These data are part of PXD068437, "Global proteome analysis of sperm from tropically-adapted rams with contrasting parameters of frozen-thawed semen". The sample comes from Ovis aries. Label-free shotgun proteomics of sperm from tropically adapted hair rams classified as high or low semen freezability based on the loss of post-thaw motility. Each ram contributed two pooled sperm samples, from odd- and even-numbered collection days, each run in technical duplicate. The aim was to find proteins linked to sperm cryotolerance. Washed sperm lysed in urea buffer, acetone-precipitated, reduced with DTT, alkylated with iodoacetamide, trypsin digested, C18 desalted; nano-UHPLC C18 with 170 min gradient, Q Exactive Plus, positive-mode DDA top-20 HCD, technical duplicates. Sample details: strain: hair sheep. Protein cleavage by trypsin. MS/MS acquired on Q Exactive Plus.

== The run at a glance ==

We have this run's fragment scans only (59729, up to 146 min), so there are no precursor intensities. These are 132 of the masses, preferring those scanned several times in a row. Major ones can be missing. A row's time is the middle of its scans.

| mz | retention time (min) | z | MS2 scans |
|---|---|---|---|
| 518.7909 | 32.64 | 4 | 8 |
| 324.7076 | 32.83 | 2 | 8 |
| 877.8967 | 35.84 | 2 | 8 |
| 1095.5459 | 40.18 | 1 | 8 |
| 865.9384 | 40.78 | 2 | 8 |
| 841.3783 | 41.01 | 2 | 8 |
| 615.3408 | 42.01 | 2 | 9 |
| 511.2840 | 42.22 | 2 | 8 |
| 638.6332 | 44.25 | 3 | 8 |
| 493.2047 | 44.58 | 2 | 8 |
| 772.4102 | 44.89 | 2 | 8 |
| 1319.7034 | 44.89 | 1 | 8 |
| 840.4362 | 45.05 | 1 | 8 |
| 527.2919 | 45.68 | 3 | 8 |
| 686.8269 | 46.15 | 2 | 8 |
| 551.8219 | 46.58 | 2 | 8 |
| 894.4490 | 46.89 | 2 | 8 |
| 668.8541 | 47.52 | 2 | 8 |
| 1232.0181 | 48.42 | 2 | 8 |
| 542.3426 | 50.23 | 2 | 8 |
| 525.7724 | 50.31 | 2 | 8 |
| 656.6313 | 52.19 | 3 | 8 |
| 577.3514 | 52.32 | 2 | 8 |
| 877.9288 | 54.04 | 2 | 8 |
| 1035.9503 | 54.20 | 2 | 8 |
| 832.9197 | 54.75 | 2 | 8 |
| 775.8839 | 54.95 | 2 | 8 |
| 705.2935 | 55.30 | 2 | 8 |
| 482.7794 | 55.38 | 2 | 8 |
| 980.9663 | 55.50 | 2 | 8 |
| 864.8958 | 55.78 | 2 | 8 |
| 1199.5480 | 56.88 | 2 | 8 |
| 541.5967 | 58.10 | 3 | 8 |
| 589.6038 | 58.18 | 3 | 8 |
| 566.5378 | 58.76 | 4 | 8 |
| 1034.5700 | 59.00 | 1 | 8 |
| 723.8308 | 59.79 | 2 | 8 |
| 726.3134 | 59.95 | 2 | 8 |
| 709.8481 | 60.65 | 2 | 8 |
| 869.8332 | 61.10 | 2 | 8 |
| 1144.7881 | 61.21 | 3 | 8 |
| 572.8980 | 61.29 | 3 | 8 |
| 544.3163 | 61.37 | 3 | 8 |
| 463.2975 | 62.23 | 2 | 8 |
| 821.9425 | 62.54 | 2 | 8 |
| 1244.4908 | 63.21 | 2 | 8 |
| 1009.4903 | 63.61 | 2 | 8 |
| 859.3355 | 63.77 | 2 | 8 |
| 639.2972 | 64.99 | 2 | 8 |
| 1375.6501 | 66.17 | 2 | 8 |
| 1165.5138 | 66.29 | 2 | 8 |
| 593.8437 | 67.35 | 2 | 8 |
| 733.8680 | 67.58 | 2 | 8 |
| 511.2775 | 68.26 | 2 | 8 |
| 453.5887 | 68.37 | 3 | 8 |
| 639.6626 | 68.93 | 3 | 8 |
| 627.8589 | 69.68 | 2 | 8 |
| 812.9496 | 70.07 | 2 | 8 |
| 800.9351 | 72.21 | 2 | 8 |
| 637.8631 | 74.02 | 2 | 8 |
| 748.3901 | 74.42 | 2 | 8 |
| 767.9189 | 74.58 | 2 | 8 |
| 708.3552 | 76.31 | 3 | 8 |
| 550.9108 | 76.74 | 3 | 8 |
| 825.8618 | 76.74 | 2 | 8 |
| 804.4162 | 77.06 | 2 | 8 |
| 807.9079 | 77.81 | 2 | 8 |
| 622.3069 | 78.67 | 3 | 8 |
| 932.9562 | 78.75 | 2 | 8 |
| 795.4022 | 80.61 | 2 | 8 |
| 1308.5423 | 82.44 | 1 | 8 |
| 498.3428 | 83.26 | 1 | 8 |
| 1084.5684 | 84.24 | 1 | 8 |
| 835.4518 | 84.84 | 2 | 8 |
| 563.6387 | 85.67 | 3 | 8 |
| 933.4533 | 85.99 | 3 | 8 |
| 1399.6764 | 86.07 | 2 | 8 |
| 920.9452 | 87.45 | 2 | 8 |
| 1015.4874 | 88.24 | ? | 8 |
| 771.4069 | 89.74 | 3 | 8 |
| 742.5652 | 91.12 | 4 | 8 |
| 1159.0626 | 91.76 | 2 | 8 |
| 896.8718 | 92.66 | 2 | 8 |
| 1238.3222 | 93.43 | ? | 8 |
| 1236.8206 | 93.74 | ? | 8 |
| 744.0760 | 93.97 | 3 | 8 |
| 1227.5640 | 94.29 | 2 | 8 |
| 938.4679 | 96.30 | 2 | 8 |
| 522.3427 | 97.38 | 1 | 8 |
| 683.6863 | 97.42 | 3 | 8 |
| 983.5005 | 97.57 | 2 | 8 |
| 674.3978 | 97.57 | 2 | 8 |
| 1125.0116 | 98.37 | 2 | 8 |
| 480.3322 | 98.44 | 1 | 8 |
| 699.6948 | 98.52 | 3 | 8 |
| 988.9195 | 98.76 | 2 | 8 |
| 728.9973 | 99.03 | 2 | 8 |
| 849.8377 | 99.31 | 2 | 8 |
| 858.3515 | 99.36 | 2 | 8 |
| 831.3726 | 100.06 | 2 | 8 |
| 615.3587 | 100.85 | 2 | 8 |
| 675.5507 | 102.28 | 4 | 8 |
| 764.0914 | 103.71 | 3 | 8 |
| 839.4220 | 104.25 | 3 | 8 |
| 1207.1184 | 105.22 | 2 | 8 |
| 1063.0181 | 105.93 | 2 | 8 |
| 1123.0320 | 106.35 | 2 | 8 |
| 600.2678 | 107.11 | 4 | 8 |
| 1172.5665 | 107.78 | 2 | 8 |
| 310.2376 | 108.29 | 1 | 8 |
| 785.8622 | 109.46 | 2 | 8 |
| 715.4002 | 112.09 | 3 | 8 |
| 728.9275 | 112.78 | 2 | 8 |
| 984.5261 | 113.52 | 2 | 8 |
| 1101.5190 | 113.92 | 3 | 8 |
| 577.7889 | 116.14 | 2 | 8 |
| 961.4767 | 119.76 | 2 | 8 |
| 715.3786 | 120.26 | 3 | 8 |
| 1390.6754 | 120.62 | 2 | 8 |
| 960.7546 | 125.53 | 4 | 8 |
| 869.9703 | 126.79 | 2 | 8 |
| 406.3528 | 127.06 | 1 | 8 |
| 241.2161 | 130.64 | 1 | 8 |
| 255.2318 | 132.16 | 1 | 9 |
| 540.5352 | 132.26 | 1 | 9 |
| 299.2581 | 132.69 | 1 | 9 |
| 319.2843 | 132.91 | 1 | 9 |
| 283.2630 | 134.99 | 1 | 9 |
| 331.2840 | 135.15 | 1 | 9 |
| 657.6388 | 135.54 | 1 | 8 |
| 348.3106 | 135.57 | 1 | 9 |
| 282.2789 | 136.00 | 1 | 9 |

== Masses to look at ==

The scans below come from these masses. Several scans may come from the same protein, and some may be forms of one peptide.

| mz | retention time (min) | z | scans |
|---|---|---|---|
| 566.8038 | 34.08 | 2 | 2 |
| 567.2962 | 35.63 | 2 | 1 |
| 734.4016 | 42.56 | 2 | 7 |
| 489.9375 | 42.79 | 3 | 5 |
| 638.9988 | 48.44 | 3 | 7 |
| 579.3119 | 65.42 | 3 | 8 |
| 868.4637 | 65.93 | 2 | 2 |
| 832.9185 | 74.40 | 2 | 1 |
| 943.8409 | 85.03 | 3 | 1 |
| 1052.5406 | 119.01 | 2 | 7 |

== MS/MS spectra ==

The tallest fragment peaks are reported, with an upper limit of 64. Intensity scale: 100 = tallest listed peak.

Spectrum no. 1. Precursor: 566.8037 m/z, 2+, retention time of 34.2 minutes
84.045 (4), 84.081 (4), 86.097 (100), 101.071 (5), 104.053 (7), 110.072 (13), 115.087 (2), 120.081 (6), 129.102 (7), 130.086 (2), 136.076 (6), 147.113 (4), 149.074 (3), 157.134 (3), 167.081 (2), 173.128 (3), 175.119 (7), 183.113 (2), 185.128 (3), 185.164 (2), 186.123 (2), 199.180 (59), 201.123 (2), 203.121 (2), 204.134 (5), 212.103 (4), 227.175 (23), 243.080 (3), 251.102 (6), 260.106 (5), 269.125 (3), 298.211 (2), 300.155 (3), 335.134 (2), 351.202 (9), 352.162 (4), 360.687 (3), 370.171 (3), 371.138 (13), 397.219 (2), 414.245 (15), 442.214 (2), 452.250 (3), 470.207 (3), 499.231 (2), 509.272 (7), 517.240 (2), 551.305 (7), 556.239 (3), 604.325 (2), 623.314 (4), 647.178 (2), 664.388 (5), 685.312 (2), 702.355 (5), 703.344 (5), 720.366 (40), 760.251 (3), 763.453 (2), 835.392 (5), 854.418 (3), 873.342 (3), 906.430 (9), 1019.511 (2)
Fragment assignments: {"84.081": "immonium K-NH3", "86.097": "immonium L/I", "120.081": "immonium F", "129.102": "y(1)-H2O", "130.086": "y(1)-NH3", "147.113": "y(1)", "157.134": "internal-LA-CO", "185.128": "internal-LA", "186.123": "y(2)-H2O", "199.180": "a(2)", "204.134": "y(2)", "212.103": "internal-PN", "227.175": "b(2)", "269.125": "internal-PNG", "298.211": "b(3)", "300.155": "internal-LAD", "351.202": "y(3)", "360.687": "y(7)++", "370.171": "internal-PNGT", "452.250": "y(4)", "509.272": "y(5)", "517.240": "internal-PNGTF", "623.314": "y(6)", "702.355": "y(7)-H2O", "703.344": "y(7)-NH3", "720.366": "y(7)", "835.392": "y(8)", "906.430": "y(9)", "1019.511": "y(10)"}
ID: LLADPNGTFGK, 0.99
Source protein: Peroxiredoxin 5 (PRDX5, A0AC11B9Q9)

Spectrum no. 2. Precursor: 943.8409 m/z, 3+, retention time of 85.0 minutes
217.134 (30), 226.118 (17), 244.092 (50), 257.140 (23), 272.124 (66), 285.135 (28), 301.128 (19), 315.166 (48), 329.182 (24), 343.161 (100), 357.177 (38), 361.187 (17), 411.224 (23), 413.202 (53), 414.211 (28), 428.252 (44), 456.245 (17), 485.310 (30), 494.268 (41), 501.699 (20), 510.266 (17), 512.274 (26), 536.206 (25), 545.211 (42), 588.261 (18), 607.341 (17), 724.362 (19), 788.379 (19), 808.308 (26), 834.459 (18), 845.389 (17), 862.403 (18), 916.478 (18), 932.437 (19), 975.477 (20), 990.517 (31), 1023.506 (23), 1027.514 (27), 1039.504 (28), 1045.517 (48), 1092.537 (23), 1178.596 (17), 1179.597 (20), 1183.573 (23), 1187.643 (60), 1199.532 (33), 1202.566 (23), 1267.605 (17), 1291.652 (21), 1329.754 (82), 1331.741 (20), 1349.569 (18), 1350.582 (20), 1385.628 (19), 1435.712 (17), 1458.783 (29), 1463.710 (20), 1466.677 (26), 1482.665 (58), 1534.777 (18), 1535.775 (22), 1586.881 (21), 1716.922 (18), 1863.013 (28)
Fragment assignments: {"244.092": "internal-GDA", "272.124": "b(3)", "315.166": "a(4)", "343.161": "b(4)", "357.177": "internal-GDAI", "413.202": "internal-PSVE", "428.252": "a(5)", "456.245": "b(5)", "512.274": "internal-PSVEV", "607.341": "y(5)", "834.459": "y(7)", "1187.643": "y(21)++", "1329.754": "y(12)", "1458.783": "y(13)", "1586.881": "y(14)", "1863.013": "y(16)"}
ID: VGDAIPSVEVFEKEPGNKVNLAELFK, 0.90
Source protein: Peroxiredoxin 5 (PRDX5, A0AC11B9Q9)

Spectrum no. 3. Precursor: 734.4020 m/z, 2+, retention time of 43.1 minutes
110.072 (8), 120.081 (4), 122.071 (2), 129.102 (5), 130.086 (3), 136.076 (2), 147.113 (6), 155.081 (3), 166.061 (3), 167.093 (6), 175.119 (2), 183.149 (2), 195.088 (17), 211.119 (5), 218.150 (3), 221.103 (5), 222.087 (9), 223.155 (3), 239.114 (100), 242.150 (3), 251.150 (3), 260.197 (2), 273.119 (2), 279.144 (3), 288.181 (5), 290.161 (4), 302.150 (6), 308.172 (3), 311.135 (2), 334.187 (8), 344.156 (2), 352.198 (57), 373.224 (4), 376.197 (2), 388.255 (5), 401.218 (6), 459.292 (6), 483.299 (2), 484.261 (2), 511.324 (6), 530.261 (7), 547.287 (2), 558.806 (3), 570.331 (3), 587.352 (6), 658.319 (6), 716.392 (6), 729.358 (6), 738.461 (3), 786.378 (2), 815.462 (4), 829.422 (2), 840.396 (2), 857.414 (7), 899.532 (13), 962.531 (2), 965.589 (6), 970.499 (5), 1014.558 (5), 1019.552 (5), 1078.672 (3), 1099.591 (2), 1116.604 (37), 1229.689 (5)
Fragment assignments: {"110.072": "immonium H", "120.081": "immonium F", "129.102": "y(1)-H2O", "130.086": "y(1)-NH3", "147.113": "y(1)", "155.081": "internal-PG", "211.119": "a(2)", "221.103": "b(2)-H2O", "223.155": "internal-HL-CO", "239.114": "b(2)", "242.150": "internal-GAL", "251.150": "internal-HL", "260.197": "y(2)", "302.150": "internal-PGF", "334.187": "b(3)-H2O", "352.198": "b(3)", "388.255": "y(4)", "401.218": "internal-PGFV", "459.292": "y(5)", "530.261": "internal-PGFVE", "558.806": "y(11)++", "587.352": "y(6)", "658.319": "internal-PGFVEQ", "716.392": "y(7)", "815.462": "y(8)", "962.531": "y(9)", "1019.552": "y(10)", "1116.604": "y(11)", "1229.689": "y(12)"}
ID: THLPGFVEQAGALK, 0.99
Source protein: Peroxiredoxin 5 (PRDX5, A0AC11B9Q9)

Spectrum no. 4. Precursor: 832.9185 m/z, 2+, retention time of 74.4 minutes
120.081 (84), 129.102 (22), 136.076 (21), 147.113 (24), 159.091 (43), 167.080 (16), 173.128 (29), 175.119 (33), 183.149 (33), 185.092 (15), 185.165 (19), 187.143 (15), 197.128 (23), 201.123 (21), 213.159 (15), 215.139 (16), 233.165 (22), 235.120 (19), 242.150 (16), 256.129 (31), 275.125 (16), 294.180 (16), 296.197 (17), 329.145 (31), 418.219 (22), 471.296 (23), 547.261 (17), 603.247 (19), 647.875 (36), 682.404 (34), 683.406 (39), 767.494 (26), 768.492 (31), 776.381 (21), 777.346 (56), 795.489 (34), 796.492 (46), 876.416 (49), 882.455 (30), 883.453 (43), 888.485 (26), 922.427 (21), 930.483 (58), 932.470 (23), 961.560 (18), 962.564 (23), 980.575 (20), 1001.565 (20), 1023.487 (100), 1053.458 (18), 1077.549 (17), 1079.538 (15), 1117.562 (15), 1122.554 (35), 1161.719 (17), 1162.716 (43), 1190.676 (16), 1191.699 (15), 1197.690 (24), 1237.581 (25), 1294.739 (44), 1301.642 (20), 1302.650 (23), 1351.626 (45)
Fragment assignments: {"120.081": "immonium F", "159.091": "immonium W", "175.119": "y(1)", "187.143": "a(2)", "197.128": "b(2)-H2O", "215.139": "b(2)", "296.197": "b(3)-H2O", "329.145": "internal-VND", "418.219": "y(3)", "547.261": "y(4)", "776.381": "y(13)++", "777.346": "y(6)", "876.416": "y(7)", "888.485": "b(8)", "1023.487": "y(8)", "1122.554": "y(9)", "1237.581": "y(10)", "1351.626": "y(11)"}
ID: LTVNDVFVTEEWGR, 0.99
Source protein: Peroxiredoxin 5 (PRDX5, A0AC11B9Q9)

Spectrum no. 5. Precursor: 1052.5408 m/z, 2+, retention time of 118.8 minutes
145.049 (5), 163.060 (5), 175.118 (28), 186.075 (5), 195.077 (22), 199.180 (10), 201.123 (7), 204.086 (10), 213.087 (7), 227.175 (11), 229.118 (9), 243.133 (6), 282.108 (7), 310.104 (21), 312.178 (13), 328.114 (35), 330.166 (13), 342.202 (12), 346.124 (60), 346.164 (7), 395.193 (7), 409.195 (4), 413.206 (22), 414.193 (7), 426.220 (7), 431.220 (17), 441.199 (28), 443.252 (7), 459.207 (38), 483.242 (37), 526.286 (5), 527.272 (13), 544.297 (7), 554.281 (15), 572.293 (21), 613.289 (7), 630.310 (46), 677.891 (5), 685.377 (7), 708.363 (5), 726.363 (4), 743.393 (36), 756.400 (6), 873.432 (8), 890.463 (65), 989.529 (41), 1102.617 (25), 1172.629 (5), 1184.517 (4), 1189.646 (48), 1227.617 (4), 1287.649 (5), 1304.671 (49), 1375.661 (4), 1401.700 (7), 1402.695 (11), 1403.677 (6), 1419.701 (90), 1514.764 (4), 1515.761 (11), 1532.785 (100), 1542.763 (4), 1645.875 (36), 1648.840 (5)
Fragment assignments: {"175.118": "y(1)", "199.180": "internal-LL-CO", "201.123": "internal-SL", "213.087": "b(2)-H2O", "227.175": "internal-LL", "229.118": "internal-DL", "312.178": "y(2)", "328.114": "b(3)-H2O", "330.166": "internal-TDL", "342.202": "internal-DLL", "346.124": "b(3)", "409.195": "y(3)-NH3", "426.220": "y(3)", "441.199": "b(4)-H2O", "443.252": "internal-TDLL", "459.207": "b(4)", "483.242": "y(4)", "544.297": "a(5)", "554.281": "b(5)-H2O", "572.293": "b(5)", "613.289": "y(5)-NH3", "630.310": "y(5)", "685.377": "b(6)", "726.363": "y(6)-NH3", "743.393": "y(6)", "873.432": "y(7)-NH3", "890.463": "y(7)", "989.529": "y(8)", "1102.617": "y(9)", "1172.629": "y(10)-NH3", "1189.646": "y(10)", "1287.649": "y(11)-NH3", "1304.671": "y(11)", "1401.700": "y(12)-H2O", "1402.695": "y(12)-H2O 13C", "1419.701": "y(12)", "1514.764": "y(13)-H2O", "1515.761": "y(13)-NH3", "1532.785": "y(13)", "1645.875": "y(14)"}
ID: ETDLLLDDSLVFLFGNHR, 0.99
Source protein: Peroxiredoxin 5 (PRDX5, A0AC11B9Q9)

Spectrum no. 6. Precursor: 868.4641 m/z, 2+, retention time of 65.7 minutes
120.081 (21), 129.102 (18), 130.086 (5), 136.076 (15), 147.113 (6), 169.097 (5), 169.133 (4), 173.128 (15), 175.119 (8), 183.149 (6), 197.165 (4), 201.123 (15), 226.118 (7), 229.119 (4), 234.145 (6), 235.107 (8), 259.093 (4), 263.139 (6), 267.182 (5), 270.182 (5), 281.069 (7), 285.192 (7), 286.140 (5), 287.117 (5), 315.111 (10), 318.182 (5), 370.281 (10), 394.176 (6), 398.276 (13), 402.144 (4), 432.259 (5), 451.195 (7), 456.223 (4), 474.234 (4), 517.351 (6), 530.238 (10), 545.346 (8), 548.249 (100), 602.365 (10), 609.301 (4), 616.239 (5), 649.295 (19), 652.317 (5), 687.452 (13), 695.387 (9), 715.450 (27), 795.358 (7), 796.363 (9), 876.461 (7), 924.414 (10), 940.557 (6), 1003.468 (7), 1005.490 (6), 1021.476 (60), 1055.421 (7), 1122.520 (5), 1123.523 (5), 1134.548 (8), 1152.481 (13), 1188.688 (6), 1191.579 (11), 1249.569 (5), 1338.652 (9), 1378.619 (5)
Fragment assignments: {"120.081": "immonium F", "129.102": "y(1)-H2O", "130.086": "y(1)-NH3", "147.113": "y(1)", "169.097": "b(2)-NH3", "226.118": "internal-PGA", "234.145": "y(2)", "267.182": "b(3)-H2O", "270.182": "internal-GVL", "285.192": "b(3)", "315.111": "internal-PGC[+57.0215]", "318.182": "internal-LFG", "370.281": "a(4)", "394.176": "y(3)", "398.276": "b(4)", "402.144": "internal-PGC[+57.0215]S", "451.195": "y(4)", "474.234": "internal-PGAFT", "517.351": "a(5)", "530.238": "y(5)-H2O", "545.346": "b(5)", "548.249": "y(5)", "602.365": "b(6)", "649.295": "y(6)", "687.452": "a(7)", "715.450": "b(7)", "796.363": "y(7)", "924.414": "y(9)", "940.557": "b(10)", "1003.468": "y(10)-H2O", "1021.476": "y(10)", "1134.548": "y(11)", "1188.688": "b(12)", "1191.579": "y(12)", "1338.652": "y(13)"}
ID: KGVLFGLPGAFTPGC[+57.0215]SK, 0.99
Source protein: Peroxiredoxin 5 (PRDX5, A0AC11B9Q9)

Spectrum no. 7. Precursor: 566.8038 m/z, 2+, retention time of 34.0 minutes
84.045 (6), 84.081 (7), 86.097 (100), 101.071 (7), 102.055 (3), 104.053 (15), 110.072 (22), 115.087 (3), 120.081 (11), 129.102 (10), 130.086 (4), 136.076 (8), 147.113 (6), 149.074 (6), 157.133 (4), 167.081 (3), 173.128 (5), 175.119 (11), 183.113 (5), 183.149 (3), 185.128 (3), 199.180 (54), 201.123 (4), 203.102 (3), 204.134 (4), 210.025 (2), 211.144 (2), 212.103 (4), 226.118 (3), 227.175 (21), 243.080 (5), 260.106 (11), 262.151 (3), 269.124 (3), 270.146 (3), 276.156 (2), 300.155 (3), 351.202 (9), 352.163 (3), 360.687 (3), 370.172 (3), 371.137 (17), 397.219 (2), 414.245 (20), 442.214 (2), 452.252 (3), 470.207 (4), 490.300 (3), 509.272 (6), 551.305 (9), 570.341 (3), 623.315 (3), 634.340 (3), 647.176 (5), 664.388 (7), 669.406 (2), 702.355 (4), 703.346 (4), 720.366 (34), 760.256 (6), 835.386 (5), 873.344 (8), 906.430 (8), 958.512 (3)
Same precursor as scan 1 and at about the same time. Recurring here: that scan's y(3), y(4), y(5), y(6), y(7), y(7)++, y(8) and y(9).
Fragment assignments: {"84.081": "immonium K-NH3", "86.097": "immonium L/I", "120.081": "immonium F", "129.102": "y(1)-H2O", "130.086": "y(1)-NH3", "147.113": "y(1)", "157.133": "internal-LA-CO", "185.128": "internal-LA", "199.180": "a(2)", "204.134": "y(2)", "212.103": "internal-PN", "227.175": "b(2)", "269.124": "internal-PNG", "300.155": "internal-LAD", "351.202": "y(3)", "360.687": "y(7)++", "370.172": "internal-PNGT", "452.252": "y(4)", "509.272": "y(5)", "623.315": "y(6)", "702.355": "y(7)-H2O", "703.346": "y(7)-NH3", "720.366": "y(7)", "835.386": "y(8)", "906.430": "y(9)"}
ID: LLADPNGTFGK, 0.99
Source protein: Peroxiredoxin 5 (PRDX5, A0AC11B9Q9)

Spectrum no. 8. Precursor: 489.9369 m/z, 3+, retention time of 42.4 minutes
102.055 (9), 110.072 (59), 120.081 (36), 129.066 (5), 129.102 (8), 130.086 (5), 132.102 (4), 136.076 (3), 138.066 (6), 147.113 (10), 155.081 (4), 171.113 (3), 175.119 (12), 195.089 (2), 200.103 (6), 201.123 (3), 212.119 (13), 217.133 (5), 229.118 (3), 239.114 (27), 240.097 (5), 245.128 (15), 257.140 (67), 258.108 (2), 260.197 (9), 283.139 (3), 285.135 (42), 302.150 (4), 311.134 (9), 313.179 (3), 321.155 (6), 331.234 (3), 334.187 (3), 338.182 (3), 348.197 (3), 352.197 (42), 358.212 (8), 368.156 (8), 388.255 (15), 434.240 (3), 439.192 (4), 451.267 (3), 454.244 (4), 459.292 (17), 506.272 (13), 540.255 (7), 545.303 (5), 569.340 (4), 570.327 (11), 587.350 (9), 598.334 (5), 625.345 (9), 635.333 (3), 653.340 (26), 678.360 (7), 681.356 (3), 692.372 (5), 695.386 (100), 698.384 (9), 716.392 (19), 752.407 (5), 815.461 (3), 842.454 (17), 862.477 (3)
Same neutral mass as scan 3, at another charge. The peaks in common include scan 3's b(3), y(1), y(2), y(4), y(5), y(6), y(7) and y(8).
Fragment assignments: {"102.055": "immonium E", "110.072": "immonium H", "120.081": "immonium F", "129.066": "internal-AG", "129.102": "y(1)-H2O", "130.086": "y(1)-NH3", "147.113": "y(1)", "155.081": "internal-PG", "200.103": "internal-QA", "201.123": "internal-VE-CO", "229.118": "internal-VE", "239.114": "b(2)", "240.097": "internal-EQ-H2O", "258.108": "internal-EQ", "260.197": "y(2)", "302.150": "internal-PGF", "331.234": "y(3)", "334.187": "b(3)-H2O", "352.197": "b(3)", "388.255": "y(4)", "459.292": "y(5)", "506.272": "b(5)", "570.327": "y(6)-NH3", "587.350": "y(6)", "625.345": "a(6)", "635.333": "b(6)-H2O", "653.340": "b(6)", "698.384": "y(7)-H2O", "716.392": "y(7)", "752.407": "b(7)", "815.461": "y(8)"}
ID: THLPGFVEQAGALK, 0.99
Source protein: Peroxiredoxin 5 (PRDX5, A0AC11B9Q9)

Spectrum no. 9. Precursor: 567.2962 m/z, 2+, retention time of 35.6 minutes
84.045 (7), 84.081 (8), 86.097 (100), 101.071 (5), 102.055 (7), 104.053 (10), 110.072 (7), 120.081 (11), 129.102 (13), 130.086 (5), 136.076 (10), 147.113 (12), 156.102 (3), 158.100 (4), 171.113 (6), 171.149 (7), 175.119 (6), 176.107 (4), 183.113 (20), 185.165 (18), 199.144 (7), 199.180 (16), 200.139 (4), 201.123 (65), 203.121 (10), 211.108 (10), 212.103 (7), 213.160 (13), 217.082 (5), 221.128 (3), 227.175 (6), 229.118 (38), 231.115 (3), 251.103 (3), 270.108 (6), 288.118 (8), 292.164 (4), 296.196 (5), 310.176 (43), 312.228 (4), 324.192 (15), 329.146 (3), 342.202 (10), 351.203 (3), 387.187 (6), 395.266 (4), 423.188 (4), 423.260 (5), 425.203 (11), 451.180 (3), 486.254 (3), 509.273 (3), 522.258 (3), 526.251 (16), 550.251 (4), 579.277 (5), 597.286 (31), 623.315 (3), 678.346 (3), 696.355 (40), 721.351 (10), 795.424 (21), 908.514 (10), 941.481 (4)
Fragment assignments: {"84.081": "immonium K-NH3", "86.097": "immonium L/I", "120.081": "immonium F", "129.102": "y(1)-H2O", "130.086": "y(1)-NH3", "147.113": "y(1)", "199.180": "a(2)", "227.175": "b(2)", "270.108": "internal-PN[+0.9840]G", "351.203": "y(3)", "509.273": "y(5)", "721.351": "y(7)"}
ID: LLADPN[+0.9840]GTFGK, 0.35
Source protein: Peroxiredoxin 5 (PRDX5, A0AC11B9Q9), if the peptide is right

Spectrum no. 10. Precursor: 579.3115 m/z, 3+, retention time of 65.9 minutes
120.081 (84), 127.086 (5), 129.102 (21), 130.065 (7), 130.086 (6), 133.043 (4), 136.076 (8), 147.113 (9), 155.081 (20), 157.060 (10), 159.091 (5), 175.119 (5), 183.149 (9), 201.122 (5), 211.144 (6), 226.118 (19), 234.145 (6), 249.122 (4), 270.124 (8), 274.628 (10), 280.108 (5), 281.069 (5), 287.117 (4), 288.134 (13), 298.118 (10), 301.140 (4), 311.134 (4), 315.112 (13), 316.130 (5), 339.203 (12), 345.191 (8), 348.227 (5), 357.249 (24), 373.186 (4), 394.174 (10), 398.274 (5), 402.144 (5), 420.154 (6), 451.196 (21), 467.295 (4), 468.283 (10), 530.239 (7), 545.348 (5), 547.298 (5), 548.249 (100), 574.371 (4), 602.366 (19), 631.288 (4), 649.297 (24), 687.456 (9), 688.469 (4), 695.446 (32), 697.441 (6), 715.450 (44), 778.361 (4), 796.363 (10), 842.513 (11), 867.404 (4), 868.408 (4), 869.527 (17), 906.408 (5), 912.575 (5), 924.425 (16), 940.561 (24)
Same neutral mass as scan 6, in a different charge state and at about the same time. Recurring here: that scan's y(1), y(2), y(3), y(4), y(5), y(6), y(7) and y(9).
Fragment assignments: {"120.081": "immonium F", "127.086": "internal-PG-CO", "129.102": "y(1)-H2O", "130.086": "y(1)-NH3", "133.043": "immonium C(cam)", "147.113": "y(1)", "155.081": "internal-PG", "183.149": "internal-LP-CO", "211.144": "internal-LP", "226.118": "internal-PGA", "234.145": "y(2)", "249.122": "internal-FT", "274.628": "y(5)++", "315.112": "internal-PGC[+57.0215]", "339.203": "internal-LPGA", "373.186": "internal-PGAF", "394.174": "y(3)", "398.274": "b(4)", "402.144": "internal-PGC[+57.0215]S", "451.196": "y(4)", "530.239": "y(5)-H2O", "545.348": "b(5)", "548.249": "y(5)", "574.371": "a(6)", "602.366": "b(6)", "631.288": "y(6)-H2O", "649.297": "y(6)", "687.456": "a(7)", "697.441": "b(7)-H2O", "715.450": "b(7)", "778.361": "y(7)-H2O", "796.363": "y(7)", "867.404": "y(8)", "868.408": "y(8) 13C", "869.527": "b(9)", "906.408": "y(9)-H2O", "924.425": "y(9)", "940.561": "b(10)"}
ID: KGVLFGLPGAFTPGC[+57.0215]SK, 0.99
Source protein: Peroxiredoxin 5 (PRDX5, A0AC11B9Q9)

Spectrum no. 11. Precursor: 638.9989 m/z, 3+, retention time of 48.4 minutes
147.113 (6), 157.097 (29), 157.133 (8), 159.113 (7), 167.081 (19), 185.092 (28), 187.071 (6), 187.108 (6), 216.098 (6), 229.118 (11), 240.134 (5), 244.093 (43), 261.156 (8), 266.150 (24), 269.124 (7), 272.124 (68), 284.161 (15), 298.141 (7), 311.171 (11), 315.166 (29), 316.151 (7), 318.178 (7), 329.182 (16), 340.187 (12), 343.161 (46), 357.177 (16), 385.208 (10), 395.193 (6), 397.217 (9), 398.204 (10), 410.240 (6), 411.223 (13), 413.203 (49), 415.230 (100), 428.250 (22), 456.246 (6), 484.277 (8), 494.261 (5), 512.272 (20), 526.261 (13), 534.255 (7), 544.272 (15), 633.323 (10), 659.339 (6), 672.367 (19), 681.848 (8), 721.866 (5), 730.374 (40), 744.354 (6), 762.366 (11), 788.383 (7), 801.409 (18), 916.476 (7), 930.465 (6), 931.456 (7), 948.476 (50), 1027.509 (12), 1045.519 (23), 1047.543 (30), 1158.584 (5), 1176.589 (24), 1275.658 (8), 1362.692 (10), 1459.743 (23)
Compared with scan 2, this peptide measures about 914.53 Da lighter. The peaks in common include scan 2's b(3), b(4) and b(5). Shifted by that mass, divided by the ion's charge: that scan's y(12) to 415.230 (y(4) here), y(14) to 672.367 (y(6) here), y(16) to 948.476 (y(8) here), y(21)++ to 730.374 (y(13)++ here).
Fragment assignments: {"147.113": "y(1)", "157.097": "b(2)", "159.113": "internal-SV-CO", "167.081": "internal-PS-H2O", "185.092": "internal-PS", "187.071": "internal-DA", "187.108": "internal-SV", "229.118": "internal-VE", "244.093": "internal-GDA", "261.156": "y(2)", "266.150": "internal-PSV-H2O", "269.124": "internal-PGN", "272.124": "b(3)", "284.161": "internal-PSV", "298.141": "internal-SVE-H2O", "315.166": "a(4)", "316.151": "internal-SVE", "318.178": "y(3)", "343.161": "b(4)", "357.177": "internal-GDAI", "397.217": "y(4)-H2O", "398.204": "y(4)-NH3", "413.203": "internal-PSVE", "415.230": "y(4)", "428.250": "a(5)", "456.246": "b(5)", "512.272": "internal-PSVEV", "526.261": "y(5)-H2O", "534.255": "internal-FEKE", "544.272": "y(5)", "633.323": "precursor-NH3+++", "659.339": "internal-PSVEVF", "672.367": "y(6)", "681.848": "y(12)++", "721.866": "y(13)-NH3++", "730.374": "y(13)++", "801.409": "y(7)", "930.465": "y(8)-H2O", "931.456": "y(8)-NH3", "948.476": "y(8)", "1047.543": "y(9)", "1158.584": "y(10)-H2O", "1176.589": "y(10)", "1275.658": "y(11)", "1362.692": "y(12)", "1459.743": "y(13)"}
ID: VGDAIPSVEVFEKEPGNK, 0.99
Source protein: Peroxiredoxin 5 (PRDX5, A0AC11B9Q9)

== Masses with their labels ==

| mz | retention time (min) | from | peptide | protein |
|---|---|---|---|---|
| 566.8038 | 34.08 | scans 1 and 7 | LLADPNGTFGK | PRDX5 |
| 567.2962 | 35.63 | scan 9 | LLADPN[+0.9840]GTFGK (only a guess) | PRDX5, if the peptide is right |
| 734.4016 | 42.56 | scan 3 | THLPGFVEQAGALK | PRDX5 |
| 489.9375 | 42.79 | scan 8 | THLPGFVEQAGALK | PRDX5 |
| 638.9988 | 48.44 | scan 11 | VGDAIPSVEVFEKEPGNK | PRDX5 |
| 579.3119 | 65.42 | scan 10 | KGVLFGLPGAFTPGC[+57.0215]SK | PRDX5 |
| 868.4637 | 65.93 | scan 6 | KGVLFGLPGAFTPGC[+57.0215]SK | PRDX5 |
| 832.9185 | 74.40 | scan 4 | LTVNDVFVTEEWGR | PRDX5 |
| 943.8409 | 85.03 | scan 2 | VGDAIPSVEVFEKEPGNKVNLAELFK | PRDX5 |
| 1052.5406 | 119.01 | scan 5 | ETDLLLDDSLVFLFGNHR | PRDX5 |

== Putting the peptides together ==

- Scans 1, 2, 3, 4, 5, 6, 7, 8, 10 and 11: 7 peptides of Peroxiredoxin 5 (PRDX5, A0AC11B9Q9). These scans cover residues 63-88, 91-121, 131-144 and 154-182 of its 219 residues. Scan 9 may belong here too.